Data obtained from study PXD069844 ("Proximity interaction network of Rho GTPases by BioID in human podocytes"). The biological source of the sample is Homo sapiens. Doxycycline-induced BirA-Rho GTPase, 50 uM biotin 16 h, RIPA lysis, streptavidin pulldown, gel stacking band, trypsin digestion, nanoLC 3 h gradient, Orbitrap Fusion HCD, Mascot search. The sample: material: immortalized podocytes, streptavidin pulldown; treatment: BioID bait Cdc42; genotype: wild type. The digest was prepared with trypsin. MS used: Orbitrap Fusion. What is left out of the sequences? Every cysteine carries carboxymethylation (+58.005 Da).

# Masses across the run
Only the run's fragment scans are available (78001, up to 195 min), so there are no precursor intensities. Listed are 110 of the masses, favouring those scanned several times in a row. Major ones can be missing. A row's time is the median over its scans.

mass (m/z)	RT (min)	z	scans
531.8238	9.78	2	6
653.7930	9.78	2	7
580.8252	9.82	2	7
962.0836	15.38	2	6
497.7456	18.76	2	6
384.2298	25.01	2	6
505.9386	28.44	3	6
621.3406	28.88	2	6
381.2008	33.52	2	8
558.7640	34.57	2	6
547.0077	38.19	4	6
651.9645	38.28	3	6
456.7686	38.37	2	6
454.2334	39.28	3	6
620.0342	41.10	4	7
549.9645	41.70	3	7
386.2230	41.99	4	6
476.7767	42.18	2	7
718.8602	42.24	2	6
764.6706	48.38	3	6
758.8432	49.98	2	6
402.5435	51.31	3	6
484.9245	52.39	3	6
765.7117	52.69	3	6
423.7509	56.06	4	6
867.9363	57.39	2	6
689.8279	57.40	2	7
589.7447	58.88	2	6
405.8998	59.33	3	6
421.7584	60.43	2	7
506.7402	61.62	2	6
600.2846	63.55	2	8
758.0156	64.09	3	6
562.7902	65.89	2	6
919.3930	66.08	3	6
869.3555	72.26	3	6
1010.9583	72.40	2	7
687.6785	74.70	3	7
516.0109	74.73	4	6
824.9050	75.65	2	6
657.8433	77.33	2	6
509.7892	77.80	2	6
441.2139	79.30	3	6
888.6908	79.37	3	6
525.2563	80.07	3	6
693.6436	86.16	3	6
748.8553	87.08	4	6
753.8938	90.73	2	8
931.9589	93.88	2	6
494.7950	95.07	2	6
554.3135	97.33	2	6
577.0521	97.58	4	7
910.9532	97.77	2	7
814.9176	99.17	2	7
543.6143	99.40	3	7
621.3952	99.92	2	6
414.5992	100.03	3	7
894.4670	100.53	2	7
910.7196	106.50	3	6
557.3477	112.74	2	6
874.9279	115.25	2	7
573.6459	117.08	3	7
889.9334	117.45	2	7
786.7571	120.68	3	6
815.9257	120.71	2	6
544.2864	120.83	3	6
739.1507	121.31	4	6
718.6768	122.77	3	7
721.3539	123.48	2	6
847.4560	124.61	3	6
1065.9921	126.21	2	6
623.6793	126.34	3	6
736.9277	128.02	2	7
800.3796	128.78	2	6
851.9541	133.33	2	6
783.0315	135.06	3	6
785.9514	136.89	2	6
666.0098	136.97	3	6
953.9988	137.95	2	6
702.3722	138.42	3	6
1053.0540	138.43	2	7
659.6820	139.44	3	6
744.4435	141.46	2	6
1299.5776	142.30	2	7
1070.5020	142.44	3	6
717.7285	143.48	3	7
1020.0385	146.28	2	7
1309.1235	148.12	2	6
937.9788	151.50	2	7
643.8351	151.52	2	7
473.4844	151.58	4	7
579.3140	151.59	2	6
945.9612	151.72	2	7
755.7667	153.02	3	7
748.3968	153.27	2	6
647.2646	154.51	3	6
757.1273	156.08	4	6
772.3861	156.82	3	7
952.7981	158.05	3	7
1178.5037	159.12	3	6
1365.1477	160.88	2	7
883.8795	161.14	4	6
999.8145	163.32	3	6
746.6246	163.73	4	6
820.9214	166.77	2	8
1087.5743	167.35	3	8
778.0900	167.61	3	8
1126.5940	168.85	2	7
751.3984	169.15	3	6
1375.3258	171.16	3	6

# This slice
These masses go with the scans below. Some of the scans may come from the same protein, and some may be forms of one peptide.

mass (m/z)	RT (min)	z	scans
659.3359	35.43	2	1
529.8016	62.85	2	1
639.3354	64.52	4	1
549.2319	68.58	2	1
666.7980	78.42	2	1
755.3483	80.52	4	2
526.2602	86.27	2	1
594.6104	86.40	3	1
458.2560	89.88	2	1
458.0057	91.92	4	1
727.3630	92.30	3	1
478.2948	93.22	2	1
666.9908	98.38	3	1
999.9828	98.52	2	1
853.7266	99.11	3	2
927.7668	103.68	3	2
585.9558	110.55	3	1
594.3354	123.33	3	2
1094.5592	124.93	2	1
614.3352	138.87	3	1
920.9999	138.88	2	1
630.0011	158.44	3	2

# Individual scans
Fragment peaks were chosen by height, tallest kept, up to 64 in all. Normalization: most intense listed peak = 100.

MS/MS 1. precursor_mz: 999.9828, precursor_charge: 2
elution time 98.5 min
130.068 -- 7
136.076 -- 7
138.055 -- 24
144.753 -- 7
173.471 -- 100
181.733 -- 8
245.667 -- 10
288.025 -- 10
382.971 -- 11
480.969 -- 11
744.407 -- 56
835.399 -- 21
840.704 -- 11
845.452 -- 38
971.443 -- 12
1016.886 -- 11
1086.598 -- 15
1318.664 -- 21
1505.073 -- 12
Rank 1: LTDFGFCAQITPEQSKR
Est. probability: 0.90
Source protein: Serine/threonine-protein kinase PAK 2 (PAK2, Q13177) (or a close relative)
Marked peaks:
mz,ion
744.407,y6
845.452,y7 +T
1086.598,y9 +QI
1318.664,y11 +CA
835.399,y14(2+) +FGF

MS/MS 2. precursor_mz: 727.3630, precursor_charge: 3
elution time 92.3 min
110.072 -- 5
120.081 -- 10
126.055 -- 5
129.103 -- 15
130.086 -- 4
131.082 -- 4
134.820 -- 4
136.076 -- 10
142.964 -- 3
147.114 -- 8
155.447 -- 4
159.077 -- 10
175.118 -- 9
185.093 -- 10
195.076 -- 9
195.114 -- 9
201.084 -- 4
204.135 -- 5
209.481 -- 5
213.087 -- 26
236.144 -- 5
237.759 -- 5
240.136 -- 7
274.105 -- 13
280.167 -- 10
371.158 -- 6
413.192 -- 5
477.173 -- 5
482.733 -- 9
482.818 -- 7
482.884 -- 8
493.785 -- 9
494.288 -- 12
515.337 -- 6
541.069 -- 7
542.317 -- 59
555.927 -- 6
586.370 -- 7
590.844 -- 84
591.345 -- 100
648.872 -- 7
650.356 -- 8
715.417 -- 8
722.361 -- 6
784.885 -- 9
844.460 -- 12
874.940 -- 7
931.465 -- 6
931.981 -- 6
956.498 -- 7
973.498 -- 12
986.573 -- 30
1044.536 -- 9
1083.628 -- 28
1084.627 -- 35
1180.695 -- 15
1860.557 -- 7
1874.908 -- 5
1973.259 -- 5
Rank 1: (pyro)-QKENIQHFQAEEEANLLR
Est. probability: 0.90
Source protein: Serine/threonine-protein kinase TAO1 (TAOK1, Q7L7X3)
Marked peaks:
mz,ion
175.118,y1 +R
515.337,y4 +NLL
586.370,y5 +A
715.417,y6 +E
844.460,y7 +E
973.498,y8 +E
1044.536,y9 +A
240.136,b2 +(pyro)-QK
185.093,b3(2+) +E
110.072,immonium H
120.081,immonium F
Likely co-fragmented peptide: SADPPPAIWVATTK (2+, m/z 727.39): y1 147.114, b2 159.077, b3 274.105, b4 371.158, y9 986.573, y10 1083.628

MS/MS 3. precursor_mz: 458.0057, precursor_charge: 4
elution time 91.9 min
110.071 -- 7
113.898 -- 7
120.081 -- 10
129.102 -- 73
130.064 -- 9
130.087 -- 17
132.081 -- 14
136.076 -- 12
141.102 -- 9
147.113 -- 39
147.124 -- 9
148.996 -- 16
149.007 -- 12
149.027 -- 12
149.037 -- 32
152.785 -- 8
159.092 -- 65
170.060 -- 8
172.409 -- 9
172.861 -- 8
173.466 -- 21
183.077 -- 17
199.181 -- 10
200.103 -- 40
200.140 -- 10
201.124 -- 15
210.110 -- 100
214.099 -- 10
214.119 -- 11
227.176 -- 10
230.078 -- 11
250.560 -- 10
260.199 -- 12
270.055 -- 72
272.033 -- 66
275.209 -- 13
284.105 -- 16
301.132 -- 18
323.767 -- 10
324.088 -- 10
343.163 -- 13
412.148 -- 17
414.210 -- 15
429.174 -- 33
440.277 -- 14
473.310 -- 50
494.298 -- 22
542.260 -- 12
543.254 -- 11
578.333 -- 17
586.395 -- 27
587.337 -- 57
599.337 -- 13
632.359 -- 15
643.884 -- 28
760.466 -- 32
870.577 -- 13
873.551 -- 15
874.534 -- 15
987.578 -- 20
Rank 1: not identified

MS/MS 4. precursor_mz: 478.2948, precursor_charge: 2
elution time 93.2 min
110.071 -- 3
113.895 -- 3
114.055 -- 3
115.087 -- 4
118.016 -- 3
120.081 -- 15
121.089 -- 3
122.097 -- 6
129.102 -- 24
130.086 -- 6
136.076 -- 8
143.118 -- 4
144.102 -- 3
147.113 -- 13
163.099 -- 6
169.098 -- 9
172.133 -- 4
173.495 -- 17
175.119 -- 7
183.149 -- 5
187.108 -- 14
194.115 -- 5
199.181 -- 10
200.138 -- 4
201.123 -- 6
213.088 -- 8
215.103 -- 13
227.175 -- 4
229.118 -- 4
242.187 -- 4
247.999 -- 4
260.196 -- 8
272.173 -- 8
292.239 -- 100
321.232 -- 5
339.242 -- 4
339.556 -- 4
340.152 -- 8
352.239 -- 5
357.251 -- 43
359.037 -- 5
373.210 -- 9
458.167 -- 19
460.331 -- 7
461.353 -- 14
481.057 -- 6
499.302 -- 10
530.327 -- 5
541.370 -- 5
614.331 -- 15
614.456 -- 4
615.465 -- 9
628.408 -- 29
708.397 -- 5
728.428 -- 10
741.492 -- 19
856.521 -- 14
Rank 1: VDISALPLK
Est. probability: 0.99
Source protein: Multiple C2 and transmembrane domain-containing protein 2 (MCTP2, Q6DN12)
Marked peaks:
mz,ion
147.113,y1 +K
260.196,y2 +L
357.251,y3 +P
541.370,y5 +AL
628.408,y6 +S
741.492,y7 +I
856.521,y8 +D
215.103,b2 +VD
129.102,y1-18
130.086,y1-17
242.187,y2-18
339.242,y3-18
187.108,a2

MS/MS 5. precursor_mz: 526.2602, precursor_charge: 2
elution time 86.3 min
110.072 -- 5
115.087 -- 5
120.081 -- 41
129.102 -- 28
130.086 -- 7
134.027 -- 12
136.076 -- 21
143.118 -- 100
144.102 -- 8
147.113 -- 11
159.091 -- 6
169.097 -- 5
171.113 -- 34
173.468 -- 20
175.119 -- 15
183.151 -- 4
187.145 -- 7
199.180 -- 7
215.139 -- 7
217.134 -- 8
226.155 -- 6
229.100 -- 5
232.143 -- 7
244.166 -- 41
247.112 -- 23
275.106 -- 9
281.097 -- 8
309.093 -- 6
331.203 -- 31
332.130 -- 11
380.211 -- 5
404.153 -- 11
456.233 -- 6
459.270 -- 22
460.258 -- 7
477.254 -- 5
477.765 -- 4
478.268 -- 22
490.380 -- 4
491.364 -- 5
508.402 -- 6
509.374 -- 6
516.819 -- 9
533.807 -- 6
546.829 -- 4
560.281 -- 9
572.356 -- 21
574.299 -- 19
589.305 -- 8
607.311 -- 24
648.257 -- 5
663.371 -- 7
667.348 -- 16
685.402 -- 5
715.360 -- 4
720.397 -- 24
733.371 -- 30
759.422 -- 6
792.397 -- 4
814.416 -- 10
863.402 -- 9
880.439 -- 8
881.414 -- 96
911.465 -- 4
Rank 1: AVCLEFSPK
Est. probability: 0.99
Source protein: Eukaryotic translation initiation factor 2A (EIF2A, Q9BY44)
Marked peaks:
mz,ion
147.113,y1 +K
244.166,y2 +P
331.203,y3 +S
478.268,y4 +F
607.311,y5 +E
720.397,y6 +L
881.414,y7 +C
171.113,b2 +AV
332.130,b3 +C
129.102,y1-18
130.086,y1-17
226.155,y2-18
460.258,y4-18
589.305,y5-18
863.402,y7-18
143.118,a2
247.112,internal-CL-28
275.106,internal-CL
404.153,internal-CLE
120.081,immonium F
Likely co-fragmented peptide: GDFCIQVGR (2+, m/z 526.75): y1 175.119, y2 232.143, y4 459.270, y5 572.356, y6 733.371, y7 880.439

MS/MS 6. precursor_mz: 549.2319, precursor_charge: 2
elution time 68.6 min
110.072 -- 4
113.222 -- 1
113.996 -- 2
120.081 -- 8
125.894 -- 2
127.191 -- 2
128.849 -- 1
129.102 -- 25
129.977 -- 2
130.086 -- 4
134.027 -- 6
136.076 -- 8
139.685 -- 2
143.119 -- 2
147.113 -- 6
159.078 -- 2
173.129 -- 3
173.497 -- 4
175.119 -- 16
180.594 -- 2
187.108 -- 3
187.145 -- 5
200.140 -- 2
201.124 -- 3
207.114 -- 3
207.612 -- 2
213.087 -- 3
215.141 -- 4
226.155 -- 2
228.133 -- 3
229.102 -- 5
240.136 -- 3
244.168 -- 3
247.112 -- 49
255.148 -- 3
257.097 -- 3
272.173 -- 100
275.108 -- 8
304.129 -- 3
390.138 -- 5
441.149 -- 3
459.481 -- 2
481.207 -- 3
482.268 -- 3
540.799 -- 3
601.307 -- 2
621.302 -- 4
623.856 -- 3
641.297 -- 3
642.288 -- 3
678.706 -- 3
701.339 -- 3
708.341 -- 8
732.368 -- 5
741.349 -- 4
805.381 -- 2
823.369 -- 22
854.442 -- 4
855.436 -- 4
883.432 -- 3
Rank 1: CLDSAYDPR
Est. probability: 0.99
Source protein: Inositol polyphosphate 5-phosphatase OCRL (OCRL, Q01968)
Marked peaks:
mz,ion
175.119,y1 +R
272.173,y2 +P
621.302,y5 +AYD
708.341,y6 +S
823.369,y7 +D
275.108,b2 +CL
390.138,b3 +D
255.148,y2-17
257.097,b2-18
134.027,a1
247.112,a2
159.078,internal-SA
213.087,internal-DP
136.076,immonium Y

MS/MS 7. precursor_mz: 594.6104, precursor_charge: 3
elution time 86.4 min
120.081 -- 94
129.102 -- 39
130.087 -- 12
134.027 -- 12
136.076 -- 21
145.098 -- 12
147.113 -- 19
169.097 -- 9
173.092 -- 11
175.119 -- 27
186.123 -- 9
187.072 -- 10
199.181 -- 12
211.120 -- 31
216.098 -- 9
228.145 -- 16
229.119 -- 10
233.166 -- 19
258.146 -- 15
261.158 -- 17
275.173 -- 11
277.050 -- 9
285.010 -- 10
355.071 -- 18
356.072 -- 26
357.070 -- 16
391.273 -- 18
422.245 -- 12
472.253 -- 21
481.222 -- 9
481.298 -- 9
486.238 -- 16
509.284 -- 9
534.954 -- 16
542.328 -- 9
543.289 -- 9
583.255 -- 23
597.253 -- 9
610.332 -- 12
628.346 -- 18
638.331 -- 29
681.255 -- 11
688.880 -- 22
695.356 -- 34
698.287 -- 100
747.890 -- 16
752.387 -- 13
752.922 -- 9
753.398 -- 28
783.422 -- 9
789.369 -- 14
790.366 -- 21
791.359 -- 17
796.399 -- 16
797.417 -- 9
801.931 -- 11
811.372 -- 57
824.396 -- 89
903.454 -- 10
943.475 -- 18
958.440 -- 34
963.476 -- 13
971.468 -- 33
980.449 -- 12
Rank 1: ARPPSEGEFIDCFQK
Est. probability: 0.99
Source protein: Epidermal growth factor receptor kinase substrate 8-like protein 2 (EPS8L2, Q9H6S3)
Marked peaks:
mz,ion
147.113,y1 +K
275.173,y2 +Q
583.255,y4 +CF
698.287,y5 +D
811.372,y6 +I
958.440,y7 +F
228.145,b2 +AR
422.245,b4 +PP
509.284,b5 +S
638.331,b6 +E
695.356,b7 +G
824.396,b8 +E
971.468,b9 +F
486.238,b9(2+)
129.102,y1-18
130.087,y1-17
258.146,y2-17
681.255,y5-17
211.120,b2-17
610.332,a6
796.399,a8
943.475,a9
187.072,internal-EG
229.119,internal-ID
277.050,internal-DC
597.253,internal-PPSEGE
120.081,immonium F

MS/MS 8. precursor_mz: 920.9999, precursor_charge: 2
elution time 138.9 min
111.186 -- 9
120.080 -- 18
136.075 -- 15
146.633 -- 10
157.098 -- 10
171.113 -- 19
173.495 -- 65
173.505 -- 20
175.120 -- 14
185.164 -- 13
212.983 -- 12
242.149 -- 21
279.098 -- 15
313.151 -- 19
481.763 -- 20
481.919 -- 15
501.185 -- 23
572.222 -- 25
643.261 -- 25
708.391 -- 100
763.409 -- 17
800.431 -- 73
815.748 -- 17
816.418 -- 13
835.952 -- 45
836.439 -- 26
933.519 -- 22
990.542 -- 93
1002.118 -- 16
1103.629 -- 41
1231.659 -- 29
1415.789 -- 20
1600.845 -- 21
Rank 1: AVAPSPSGAIGGLLEQFAR
Est. probability: 0.99
Source protein: Phosphatidylinositol-3,5-bisphosphate 3-phosphatase MTMR14 (MTMR14, Q8NCE2)
Marked peaks:
mz,ion
175.120,y1 +R
763.409,y6
933.519,y8 +GL
990.542,y9 +G
1103.629,y10 +I
1231.659,y12 +GA
1415.789,y14 +PS
708.391,y14(2+)
800.431,y16(2+) +PS
835.952,y17(2+) +A
171.113,b2 +AV
242.149,b3 +A
313.151,internal-PSGA
120.080,immonium F

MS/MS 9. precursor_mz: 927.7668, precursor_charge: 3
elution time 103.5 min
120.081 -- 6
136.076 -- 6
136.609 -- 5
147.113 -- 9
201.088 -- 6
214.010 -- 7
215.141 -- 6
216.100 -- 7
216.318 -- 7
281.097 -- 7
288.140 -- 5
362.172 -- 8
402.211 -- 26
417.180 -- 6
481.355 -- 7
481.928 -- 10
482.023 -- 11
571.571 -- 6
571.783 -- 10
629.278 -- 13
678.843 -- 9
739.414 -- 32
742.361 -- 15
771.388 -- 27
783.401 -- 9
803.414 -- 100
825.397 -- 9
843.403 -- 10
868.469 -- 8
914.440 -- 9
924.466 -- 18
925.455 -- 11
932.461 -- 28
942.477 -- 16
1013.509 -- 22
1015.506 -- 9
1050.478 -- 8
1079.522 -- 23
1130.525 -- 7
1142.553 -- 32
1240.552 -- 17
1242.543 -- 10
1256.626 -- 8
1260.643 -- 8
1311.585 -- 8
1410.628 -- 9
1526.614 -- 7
Rank 1: AYHEQLTVAEITNACFEPANQM(ox)VK
Est. probability: 0.99
Source protein: Tubulin alpha-1C chain (TUBA1C, Q9BQE3)
Marked peaks:
mz,ion
147.113,y1 +K
803.414,y7
402.211,y7(2+)
932.461,y8 +E
1079.522,y9 +F
1240.552,y10 +C
1311.585,y11 +A
629.278,b5
742.361,b6 +L
843.403,b7 +T
942.477,b8 +V
1013.509,b9 +A
1142.553,b10 +E
571.783,b10(2+)
678.843,b12(2+) +IT
771.388,b14(2+) +NA
739.414,y7-64
914.440,y8-18
825.397,b7-18
924.466,b8-18
925.455,b8-17
201.088,internal-AE
215.141,internal-LT
216.100,internal-TN
120.081,immonium F
136.076,immonium Y

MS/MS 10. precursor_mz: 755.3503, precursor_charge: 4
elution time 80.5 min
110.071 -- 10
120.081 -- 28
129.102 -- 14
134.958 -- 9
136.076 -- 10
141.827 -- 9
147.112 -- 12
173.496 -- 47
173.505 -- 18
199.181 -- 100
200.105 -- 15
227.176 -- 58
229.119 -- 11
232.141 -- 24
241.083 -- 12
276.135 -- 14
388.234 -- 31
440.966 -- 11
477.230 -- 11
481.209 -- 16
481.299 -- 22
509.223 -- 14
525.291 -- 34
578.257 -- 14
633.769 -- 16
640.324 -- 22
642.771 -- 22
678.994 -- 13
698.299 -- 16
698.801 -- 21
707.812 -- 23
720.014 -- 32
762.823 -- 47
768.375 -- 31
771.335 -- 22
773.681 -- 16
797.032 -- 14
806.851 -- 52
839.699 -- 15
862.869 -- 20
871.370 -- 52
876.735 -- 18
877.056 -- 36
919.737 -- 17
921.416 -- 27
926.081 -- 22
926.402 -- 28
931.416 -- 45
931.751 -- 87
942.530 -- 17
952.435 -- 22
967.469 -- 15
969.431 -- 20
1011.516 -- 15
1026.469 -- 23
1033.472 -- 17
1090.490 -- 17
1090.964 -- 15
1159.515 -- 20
Rank 1: LLFQEAHNGPAVEAQEEEEEQDHGVGR
Est. probability: 0.99
Source protein: Serine/threonine-protein kinase TAO1 (TAOK1, Q7L7X3)
Marked peaks:
mz,ion
232.141,y2 +GR
388.234,y4 +GV
525.291,y5 +H
640.324,y6 +D
768.375,y7 +Q
1026.469,y9 +EE
578.257,y10(2+) +E
642.771,y11(2+) +E
771.335,y13(2+) +QE
806.851,y14(2+) +A
871.370,y15(2+) +E
1033.472,y19(2+)
1090.490,y20(2+) +N
839.699,y23(3+) +EAH
931.416,y25(3+) +FQ
227.176,b2 +LL
633.769,y11-18(2+)
698.299,y12-18(2+)
698.801,y12-17(2+)
762.823,y13-17(2+)
862.869,y15-17(2+)
199.181,a2
200.105,internal-AQ
229.119,internal-VE
276.135,internal-FQ
110.071,immonium H
120.081,immonium F
931.751,y25(3+) M+1

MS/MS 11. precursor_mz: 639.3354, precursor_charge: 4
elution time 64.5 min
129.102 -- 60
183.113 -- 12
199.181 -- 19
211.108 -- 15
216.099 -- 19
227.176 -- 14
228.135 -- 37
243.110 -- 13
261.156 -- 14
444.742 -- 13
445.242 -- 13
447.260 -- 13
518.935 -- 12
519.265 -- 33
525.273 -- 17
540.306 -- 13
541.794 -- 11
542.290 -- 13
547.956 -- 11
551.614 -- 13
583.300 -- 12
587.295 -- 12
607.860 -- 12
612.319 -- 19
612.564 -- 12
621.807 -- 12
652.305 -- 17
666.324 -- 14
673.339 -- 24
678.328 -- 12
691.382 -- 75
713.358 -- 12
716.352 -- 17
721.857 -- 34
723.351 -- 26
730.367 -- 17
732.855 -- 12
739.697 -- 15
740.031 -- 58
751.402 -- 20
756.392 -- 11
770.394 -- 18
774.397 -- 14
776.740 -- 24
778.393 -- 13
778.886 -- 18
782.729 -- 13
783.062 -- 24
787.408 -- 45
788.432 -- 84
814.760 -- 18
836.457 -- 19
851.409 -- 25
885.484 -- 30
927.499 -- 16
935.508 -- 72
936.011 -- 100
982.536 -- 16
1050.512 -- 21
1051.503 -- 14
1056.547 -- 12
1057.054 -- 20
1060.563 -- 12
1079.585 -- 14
Rank 1: INSQNQPTGIHREPPPPPFSVNK
Est. probability: 0.99
Source protein: Inositol polyphosphate 5-phosphatase OCRL (OCRL, Q01968)
Marked peaks:
mz,ion
261.156,y2 +NK
447.260,y4 +SV
691.382,y6 +PF
788.432,y7 +P
885.484,y8 +P
982.536,y9 +P
1079.585,y10 +P
540.306,y10(2+)
751.402,y13(2+) +HRE
836.457,y15(2+) +GI
935.508,y17(2+) +PT
1056.547,y19(2+) +NQ
228.135,b2 +IN
129.102,y1-18
211.108,b2-17
587.295,b11-17(2+)
778.393,b14-17(2+)
936.011,y17(2+) M+1
1057.054,y19(2+) M+1

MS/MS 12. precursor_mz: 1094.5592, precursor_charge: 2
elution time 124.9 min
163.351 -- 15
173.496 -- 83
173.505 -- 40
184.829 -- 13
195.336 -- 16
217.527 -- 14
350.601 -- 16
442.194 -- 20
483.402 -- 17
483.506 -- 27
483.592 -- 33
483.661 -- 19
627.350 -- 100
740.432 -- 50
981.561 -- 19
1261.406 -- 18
Rank 1: DSGISLEN(deam)GVYAAAVLPGSPAAK
Est. probability: 0.60
Source protein: Disks large homolog 5 (DLG5, Q8TDM6), if the peptide is right
Marked peaks:
mz,ion
627.350,y7
740.432,y8 +L
981.561,y11 +AAV
442.194,b5-18

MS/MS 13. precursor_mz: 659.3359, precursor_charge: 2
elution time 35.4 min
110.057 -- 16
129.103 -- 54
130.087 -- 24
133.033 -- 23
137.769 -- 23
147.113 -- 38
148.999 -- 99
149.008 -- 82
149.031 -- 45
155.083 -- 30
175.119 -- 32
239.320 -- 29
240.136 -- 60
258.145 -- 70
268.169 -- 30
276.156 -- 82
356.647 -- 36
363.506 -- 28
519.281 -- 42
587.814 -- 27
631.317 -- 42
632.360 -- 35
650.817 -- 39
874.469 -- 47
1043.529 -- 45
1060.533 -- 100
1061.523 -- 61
Rank 1: GSIGENQIKDEK
Est. probability: 0.99
Source protein: Isoform 4 of Caldesmon (CALD1, Q05682-4)
Marked peaks:
mz,ion
147.113,y1 +K
276.156,y2 +E
519.281,y4 +KD
632.360,y5 +I
874.469,y7 +NQ
1060.533,y9 +GE
258.145,b3 +GSI
129.103,y1-18
130.087,y1-17
240.136,b3-18
650.817,precursor-17(2+)

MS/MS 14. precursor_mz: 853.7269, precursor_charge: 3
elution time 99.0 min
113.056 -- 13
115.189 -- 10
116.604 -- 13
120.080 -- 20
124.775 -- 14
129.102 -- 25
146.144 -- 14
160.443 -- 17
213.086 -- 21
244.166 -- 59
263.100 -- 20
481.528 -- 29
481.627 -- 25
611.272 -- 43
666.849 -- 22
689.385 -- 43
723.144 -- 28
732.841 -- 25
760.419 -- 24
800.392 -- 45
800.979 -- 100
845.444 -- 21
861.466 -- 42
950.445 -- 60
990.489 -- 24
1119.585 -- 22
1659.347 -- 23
Rank 1: no confident match

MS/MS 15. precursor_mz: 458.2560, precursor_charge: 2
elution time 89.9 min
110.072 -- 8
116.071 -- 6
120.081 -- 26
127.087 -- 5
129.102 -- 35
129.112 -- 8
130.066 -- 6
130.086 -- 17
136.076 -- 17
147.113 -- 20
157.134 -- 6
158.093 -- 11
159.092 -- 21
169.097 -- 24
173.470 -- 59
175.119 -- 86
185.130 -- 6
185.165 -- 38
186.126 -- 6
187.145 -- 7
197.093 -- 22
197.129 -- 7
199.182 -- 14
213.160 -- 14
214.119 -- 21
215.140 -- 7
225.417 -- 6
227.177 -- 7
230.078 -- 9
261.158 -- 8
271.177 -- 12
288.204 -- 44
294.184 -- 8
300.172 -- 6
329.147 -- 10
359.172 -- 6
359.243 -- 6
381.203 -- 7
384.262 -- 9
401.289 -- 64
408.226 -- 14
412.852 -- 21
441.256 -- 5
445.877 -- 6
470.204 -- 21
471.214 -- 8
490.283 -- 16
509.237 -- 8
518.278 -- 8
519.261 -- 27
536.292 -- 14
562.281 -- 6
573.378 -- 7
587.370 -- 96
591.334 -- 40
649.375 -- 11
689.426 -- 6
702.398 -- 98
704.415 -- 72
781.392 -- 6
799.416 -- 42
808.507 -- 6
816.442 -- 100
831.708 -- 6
Rank 1: VNDWLLR
Est. probability: 0.99
Source protein: Disks large homolog 5 (DLG5, Q8TDM6)
Marked peaks:
mz,ion
175.119,y1 +R
288.204,y2 +L
401.289,y3 +L
587.370,y4 +W
294.184,y4(2+)
702.398,y5 +D
816.442,y6 +N
214.119,b2 +VN
329.147,b3 +D
158.093,y1-17
271.177,y2-17
384.262,y3-17
799.416,y6-17
197.093,b2-17
186.126,a2
199.182,internal-LL-28
227.177,internal-LL
230.078,internal-ND
300.172,internal-WL
159.092,immonium W

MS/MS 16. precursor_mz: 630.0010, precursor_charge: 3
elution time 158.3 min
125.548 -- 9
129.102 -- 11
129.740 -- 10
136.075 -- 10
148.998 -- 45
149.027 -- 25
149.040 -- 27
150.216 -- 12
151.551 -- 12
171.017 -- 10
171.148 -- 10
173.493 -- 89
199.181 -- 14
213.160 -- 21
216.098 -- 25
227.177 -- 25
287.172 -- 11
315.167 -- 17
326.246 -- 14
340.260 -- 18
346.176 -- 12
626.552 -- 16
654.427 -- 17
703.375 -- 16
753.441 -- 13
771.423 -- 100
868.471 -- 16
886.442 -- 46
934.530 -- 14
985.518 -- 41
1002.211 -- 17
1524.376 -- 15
Rank 1: unassigned

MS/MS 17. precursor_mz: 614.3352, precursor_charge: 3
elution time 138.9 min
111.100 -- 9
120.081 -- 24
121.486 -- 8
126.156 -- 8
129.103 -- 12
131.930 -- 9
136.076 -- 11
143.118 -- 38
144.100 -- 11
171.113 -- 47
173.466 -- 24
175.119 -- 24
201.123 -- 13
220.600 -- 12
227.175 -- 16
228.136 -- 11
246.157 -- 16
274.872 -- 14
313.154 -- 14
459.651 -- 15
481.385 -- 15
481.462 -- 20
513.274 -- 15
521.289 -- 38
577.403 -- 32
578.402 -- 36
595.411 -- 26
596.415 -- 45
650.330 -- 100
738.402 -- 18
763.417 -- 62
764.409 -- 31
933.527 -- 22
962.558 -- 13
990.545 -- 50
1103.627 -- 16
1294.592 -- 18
The same neutral mass as scan 8, in a different charge state and at about the same time. The peaks in common include scan 8's b2, y1, y6, y8, y9 and y10.
Rank 1: AVAPSPSGAIGGLLEQFAR
Est. probability: 0.99
Source protein: Phosphatidylinositol-3,5-bisphosphate 3-phosphatase MTMR14 (MTMR14, Q8NCE2)
Marked peaks:
mz,ion
175.119,y1 +R
246.157,y2 +A
521.289,y4 +QF
650.330,y5 +E
763.417,y6 +L
933.527,y8 +GL
990.545,y9 +G
1103.627,y10 +I
171.113,b2 +AV
143.118,a2
227.175,internal-LL
228.136,internal-IGG
313.154,internal-PSGA
120.081,immonium F

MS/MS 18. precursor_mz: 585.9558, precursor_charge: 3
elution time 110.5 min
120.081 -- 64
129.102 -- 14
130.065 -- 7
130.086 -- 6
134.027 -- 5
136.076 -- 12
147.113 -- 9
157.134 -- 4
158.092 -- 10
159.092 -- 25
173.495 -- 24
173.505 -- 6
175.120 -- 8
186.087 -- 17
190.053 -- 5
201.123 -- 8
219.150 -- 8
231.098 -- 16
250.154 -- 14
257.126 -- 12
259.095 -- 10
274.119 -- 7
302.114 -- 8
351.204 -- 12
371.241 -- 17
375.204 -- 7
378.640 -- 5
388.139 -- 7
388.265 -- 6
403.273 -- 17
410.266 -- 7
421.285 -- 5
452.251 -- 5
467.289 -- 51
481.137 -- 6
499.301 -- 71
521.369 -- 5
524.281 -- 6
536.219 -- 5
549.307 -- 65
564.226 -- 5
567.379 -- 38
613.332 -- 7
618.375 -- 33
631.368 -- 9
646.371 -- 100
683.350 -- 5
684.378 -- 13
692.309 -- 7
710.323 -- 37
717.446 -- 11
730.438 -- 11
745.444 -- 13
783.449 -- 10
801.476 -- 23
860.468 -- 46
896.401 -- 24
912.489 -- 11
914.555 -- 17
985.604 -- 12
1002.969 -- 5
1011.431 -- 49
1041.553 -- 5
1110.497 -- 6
Rank 1: RTIQFVDWCPTGFK
Est. probability: 0.99
Source protein: Tubulin alpha-1C chain (TUBA1C, Q9BQE3) (or a close relative)
Marked peaks:
mz,ion
147.113,y1 +K
351.204,y3 +GF
452.251,y4 +T
549.307,y5 +P
710.323,y6 +C
896.401,y7 +W
1011.431,y8 +D
1110.497,y9 +V
371.241,b3 +RTI
499.301,b4 +Q
250.154,b4(2+)
646.371,b5 +F
745.444,b6 +V
860.468,b7 +D
129.102,y1-18
130.086,y1-17
692.309,y6-18
618.375,a5
717.446,a6
274.119,internal-DW-28
302.114,internal-DW
375.204,internal-QFV
120.081,immonium F
159.092,immonium W

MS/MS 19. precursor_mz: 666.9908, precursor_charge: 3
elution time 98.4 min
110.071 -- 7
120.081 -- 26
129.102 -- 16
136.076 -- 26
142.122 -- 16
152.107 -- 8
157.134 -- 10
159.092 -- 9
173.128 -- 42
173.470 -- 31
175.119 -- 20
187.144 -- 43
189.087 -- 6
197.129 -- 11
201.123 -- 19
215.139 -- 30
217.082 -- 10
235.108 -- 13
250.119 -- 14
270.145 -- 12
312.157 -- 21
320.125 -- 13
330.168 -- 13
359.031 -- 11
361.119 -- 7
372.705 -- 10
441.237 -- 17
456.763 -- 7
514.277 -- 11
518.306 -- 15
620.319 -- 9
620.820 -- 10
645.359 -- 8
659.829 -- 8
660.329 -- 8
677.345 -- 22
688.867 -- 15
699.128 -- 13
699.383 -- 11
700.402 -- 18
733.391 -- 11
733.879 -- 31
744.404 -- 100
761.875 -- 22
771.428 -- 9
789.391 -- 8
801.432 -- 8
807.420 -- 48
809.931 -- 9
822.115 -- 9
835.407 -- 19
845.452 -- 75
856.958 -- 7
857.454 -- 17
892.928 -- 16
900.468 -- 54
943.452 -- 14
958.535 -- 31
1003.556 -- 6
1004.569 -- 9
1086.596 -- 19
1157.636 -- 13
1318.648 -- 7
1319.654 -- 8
The same neutral mass as scan 1, in a different charge state and at about the same time. The peaks in common include that scan's y6, y7, y9, y11 and y14(2+).
Rank 1: LTDFGFCAQITPEQSKR
Est. probability: 0.99
Source protein: Serine/threonine-protein kinase PAK 2 (PAK2, Q13177) (or a close relative)
Marked peaks:
mz,ion
175.119,y1 +R
518.306,y4 +QSK
744.404,y6 +PE
372.705,y6(2+)
845.452,y7 +T
958.535,y8 +I
1086.596,y9 +Q
1157.636,y10 +A
1318.648,y11 +C
659.829,y11(2+)
761.875,y13(2+) +GF
835.407,y14(2+) +F
892.928,y15(2+) +D
943.452,y16(2+) +T
215.139,b2 +LT
330.168,b3 +D
197.129,b2-18
312.157,b3-18
187.144,a2
189.087,internal-TD-28
217.082,internal-TD
320.125,internal-DFG
361.119,internal-CAQ
441.237,internal-ITPE
120.081,immonium F
660.329,y11(2+) M+1
1319.654,y11 M+1

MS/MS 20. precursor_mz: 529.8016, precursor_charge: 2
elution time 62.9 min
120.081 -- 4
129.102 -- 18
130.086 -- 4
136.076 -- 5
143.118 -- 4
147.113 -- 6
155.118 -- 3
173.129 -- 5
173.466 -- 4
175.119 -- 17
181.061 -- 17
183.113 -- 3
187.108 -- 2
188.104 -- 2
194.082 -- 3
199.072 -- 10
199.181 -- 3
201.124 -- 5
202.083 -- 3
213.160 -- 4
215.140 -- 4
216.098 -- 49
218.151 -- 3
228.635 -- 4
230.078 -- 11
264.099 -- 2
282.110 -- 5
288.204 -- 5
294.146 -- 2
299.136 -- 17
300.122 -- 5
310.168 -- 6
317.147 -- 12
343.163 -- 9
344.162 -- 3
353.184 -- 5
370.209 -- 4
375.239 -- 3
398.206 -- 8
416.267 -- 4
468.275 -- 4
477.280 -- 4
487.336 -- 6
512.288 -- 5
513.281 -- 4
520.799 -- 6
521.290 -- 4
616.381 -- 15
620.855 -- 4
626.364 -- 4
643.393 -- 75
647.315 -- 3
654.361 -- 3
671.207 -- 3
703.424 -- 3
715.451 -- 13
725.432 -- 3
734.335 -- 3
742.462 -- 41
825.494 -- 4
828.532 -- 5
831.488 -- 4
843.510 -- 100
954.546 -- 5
Rank 1: SQTVLNQLR
Est. probability: 0.99
Source protein: Epidermal growth factor receptor kinase substrate 8-like protein 2 (EPS8L2, Q9H6S3)
Marked peaks:
mz,ion
175.119,y1 +R
288.204,y2 +L
416.267,y3 +Q
643.393,y5 +LN
742.462,y6 +V
843.510,y7 +T
216.098,b2 +SQ
317.147,b3 +T
513.281,y4-17
626.364,y5-17
725.432,y6-17
825.494,y7-18
954.546,y8-17
477.280,y8-18(2+)
199.072,b2-17
299.136,b3-18
300.122,b3-17
398.206,b4-18
188.104,a2
520.799,precursor-18(2+)
521.290,precursor-17(2+)
173.129,internal-TV-28
183.113,internal-TV-18
201.124,internal-TV
213.160,internal-VL
Likely co-fragmented peptide: NDLVEALKR (2+, m/z 529.30): b2 230.078, b3 343.163, y4 487.336, y5 616.381, y6 715.451, y7 828.532

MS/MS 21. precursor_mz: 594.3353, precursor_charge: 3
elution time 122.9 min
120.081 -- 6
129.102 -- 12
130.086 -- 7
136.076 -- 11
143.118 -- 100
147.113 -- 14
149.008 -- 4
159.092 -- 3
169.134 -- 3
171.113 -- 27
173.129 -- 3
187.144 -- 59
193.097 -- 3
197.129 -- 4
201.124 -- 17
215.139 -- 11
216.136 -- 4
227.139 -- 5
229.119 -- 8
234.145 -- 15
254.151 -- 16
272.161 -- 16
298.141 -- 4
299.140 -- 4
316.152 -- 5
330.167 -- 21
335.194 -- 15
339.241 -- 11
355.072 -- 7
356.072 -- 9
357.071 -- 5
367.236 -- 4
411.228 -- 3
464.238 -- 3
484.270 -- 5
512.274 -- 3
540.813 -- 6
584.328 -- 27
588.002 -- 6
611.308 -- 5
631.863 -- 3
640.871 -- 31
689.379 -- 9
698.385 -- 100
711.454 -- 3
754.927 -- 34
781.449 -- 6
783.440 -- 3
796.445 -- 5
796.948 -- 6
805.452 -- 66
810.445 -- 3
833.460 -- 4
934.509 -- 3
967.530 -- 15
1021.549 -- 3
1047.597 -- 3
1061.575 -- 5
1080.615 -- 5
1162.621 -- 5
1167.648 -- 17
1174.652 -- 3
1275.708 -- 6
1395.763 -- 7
Rank 1: KSLPVHNKTSGEVLGSK
Est. probability: 0.90
Source protein: Spermatogenesis-associated protein 31D1 (SPATA31D1, Q6ZQQ2)
Marked peaks:
mz,ion
147.113,y1 +K
234.145,y2 +S
689.379,y7
783.440,y15(2+)
216.136,b2 +KS
129.102,y1-18
130.086,y1-17

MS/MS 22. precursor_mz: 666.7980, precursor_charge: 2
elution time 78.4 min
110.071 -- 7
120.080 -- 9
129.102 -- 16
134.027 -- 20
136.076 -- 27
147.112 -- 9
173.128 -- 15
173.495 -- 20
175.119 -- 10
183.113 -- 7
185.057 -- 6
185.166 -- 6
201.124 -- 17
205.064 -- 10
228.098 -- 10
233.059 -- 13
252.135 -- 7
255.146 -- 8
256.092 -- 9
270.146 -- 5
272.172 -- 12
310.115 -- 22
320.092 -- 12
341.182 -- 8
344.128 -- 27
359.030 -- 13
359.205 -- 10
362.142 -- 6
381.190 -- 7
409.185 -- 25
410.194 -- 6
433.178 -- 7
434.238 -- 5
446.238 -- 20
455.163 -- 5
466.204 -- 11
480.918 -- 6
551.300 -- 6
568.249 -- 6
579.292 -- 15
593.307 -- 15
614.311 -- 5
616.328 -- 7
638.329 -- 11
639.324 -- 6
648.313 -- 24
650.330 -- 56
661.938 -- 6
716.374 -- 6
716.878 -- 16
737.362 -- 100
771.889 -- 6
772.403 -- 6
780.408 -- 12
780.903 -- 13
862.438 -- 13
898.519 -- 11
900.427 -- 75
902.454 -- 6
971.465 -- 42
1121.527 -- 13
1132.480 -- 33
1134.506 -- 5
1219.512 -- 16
Rank 1: LSCAYSGFSSPR
Est. probability: 0.99
Source protein: Junctional adhesion molecule A (F11R, Q9Y624)
Marked peaks:
mz,ion
175.119,y1 +R
272.172,y2 +P
359.205,y3 +S
446.238,y4 +S
593.307,y5 +F
650.330,y6 +G
737.362,y7 +S
900.427,y8 +Y
971.465,y9 +A
1132.480,y10 +C
1219.512,y11 +S
201.124,b2 +LS
362.142,b3 +C
433.178,b4 +A
255.146,y2-17
183.113,b2-18
344.128,b3-18
173.128,a2
205.064,internal-CA-28
233.059,internal-CA
320.092,internal-SCA
120.080,immonium F
136.076,immonium Y

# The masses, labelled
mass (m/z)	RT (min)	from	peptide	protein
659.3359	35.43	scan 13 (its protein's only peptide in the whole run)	GSIGENQIKDEK	CALD1 (rests on one peptide)
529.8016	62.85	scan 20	SQTVLNQLR	EPS8L2
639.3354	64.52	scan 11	INSQNQPTGIHREPPPPPFSVNK	OCRL
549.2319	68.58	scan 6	CLDSAYDPR	OCRL
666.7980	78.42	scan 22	LSCAYSGFSSPR	F11R
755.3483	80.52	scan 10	LLFQEAHNGPAVEAQEEEEEQDHGVGR	TAOK1
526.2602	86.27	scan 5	AVCLEFSPK	EIF2A
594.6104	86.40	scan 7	ARPPSEGEFIDCFQK	EPS8L2
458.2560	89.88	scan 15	VNDWLLR	DLG5
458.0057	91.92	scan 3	unknown	-
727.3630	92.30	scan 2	(pyro)-QKENIQHFQAEEEANLLR	TAOK1
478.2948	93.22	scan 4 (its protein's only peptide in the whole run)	VDISALPLK	MCTP2 (rests on one peptide)
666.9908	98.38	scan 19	LTDFGFCAQITPEQSKR	PAK2 (or a close relative)
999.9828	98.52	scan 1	LTDFGFCAQITPEQSKR	PAK2 (or a close relative)
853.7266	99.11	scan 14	unknown	-
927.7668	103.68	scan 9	AYHEQLTVAEITNACFEPANQM(ox)VK	TUBA1C
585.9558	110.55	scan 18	RTIQFVDWCPTGFK	TUBA1C (or a close relative)
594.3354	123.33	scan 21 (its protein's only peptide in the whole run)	KSLPVHNKTSGEVLGSK	SPATA31D1 (rests on one peptide)
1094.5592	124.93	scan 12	DSGISLEN(deam)GVYAAAVLPGSPAAK (uncertain)	DLG5, if the peptide is right
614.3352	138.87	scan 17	AVAPSPSGAIGGLLEQFAR	MTMR14
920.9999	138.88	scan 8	AVAPSPSGAIGGLLEQFAR	MTMR14
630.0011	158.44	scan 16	unknown	-

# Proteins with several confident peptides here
- Scans 2 and 10: 2 peptides of Serine/threonine-protein kinase TAO1 (TAOK1, Q7L7X3). These scans cover residues 315-341 and 588-605 of its 1001 residues.
- Scans 6 and 11: 2 peptides of Inositol polyphosphate 5-phosphatase OCRL (OCRL, Q01968). These scans cover residues 164-186 and 811-819 of its 901 residues.
- Scans 7 and 20: 2 peptides of Epidermal growth factor receptor kinase substrate 8-like protein 2 (EPS8L2, Q9H6S3). These scans cover residues 123-131 and 306-320 of its 715 residues.
- Scans 9 and 18: 2 peptides of Tubulin alpha-1C chain (TUBA1C, Q9BQE3). These scans cover residues 281-304 and 339-352 of its 449 residues. 1 of the peptides could also come from a close relative.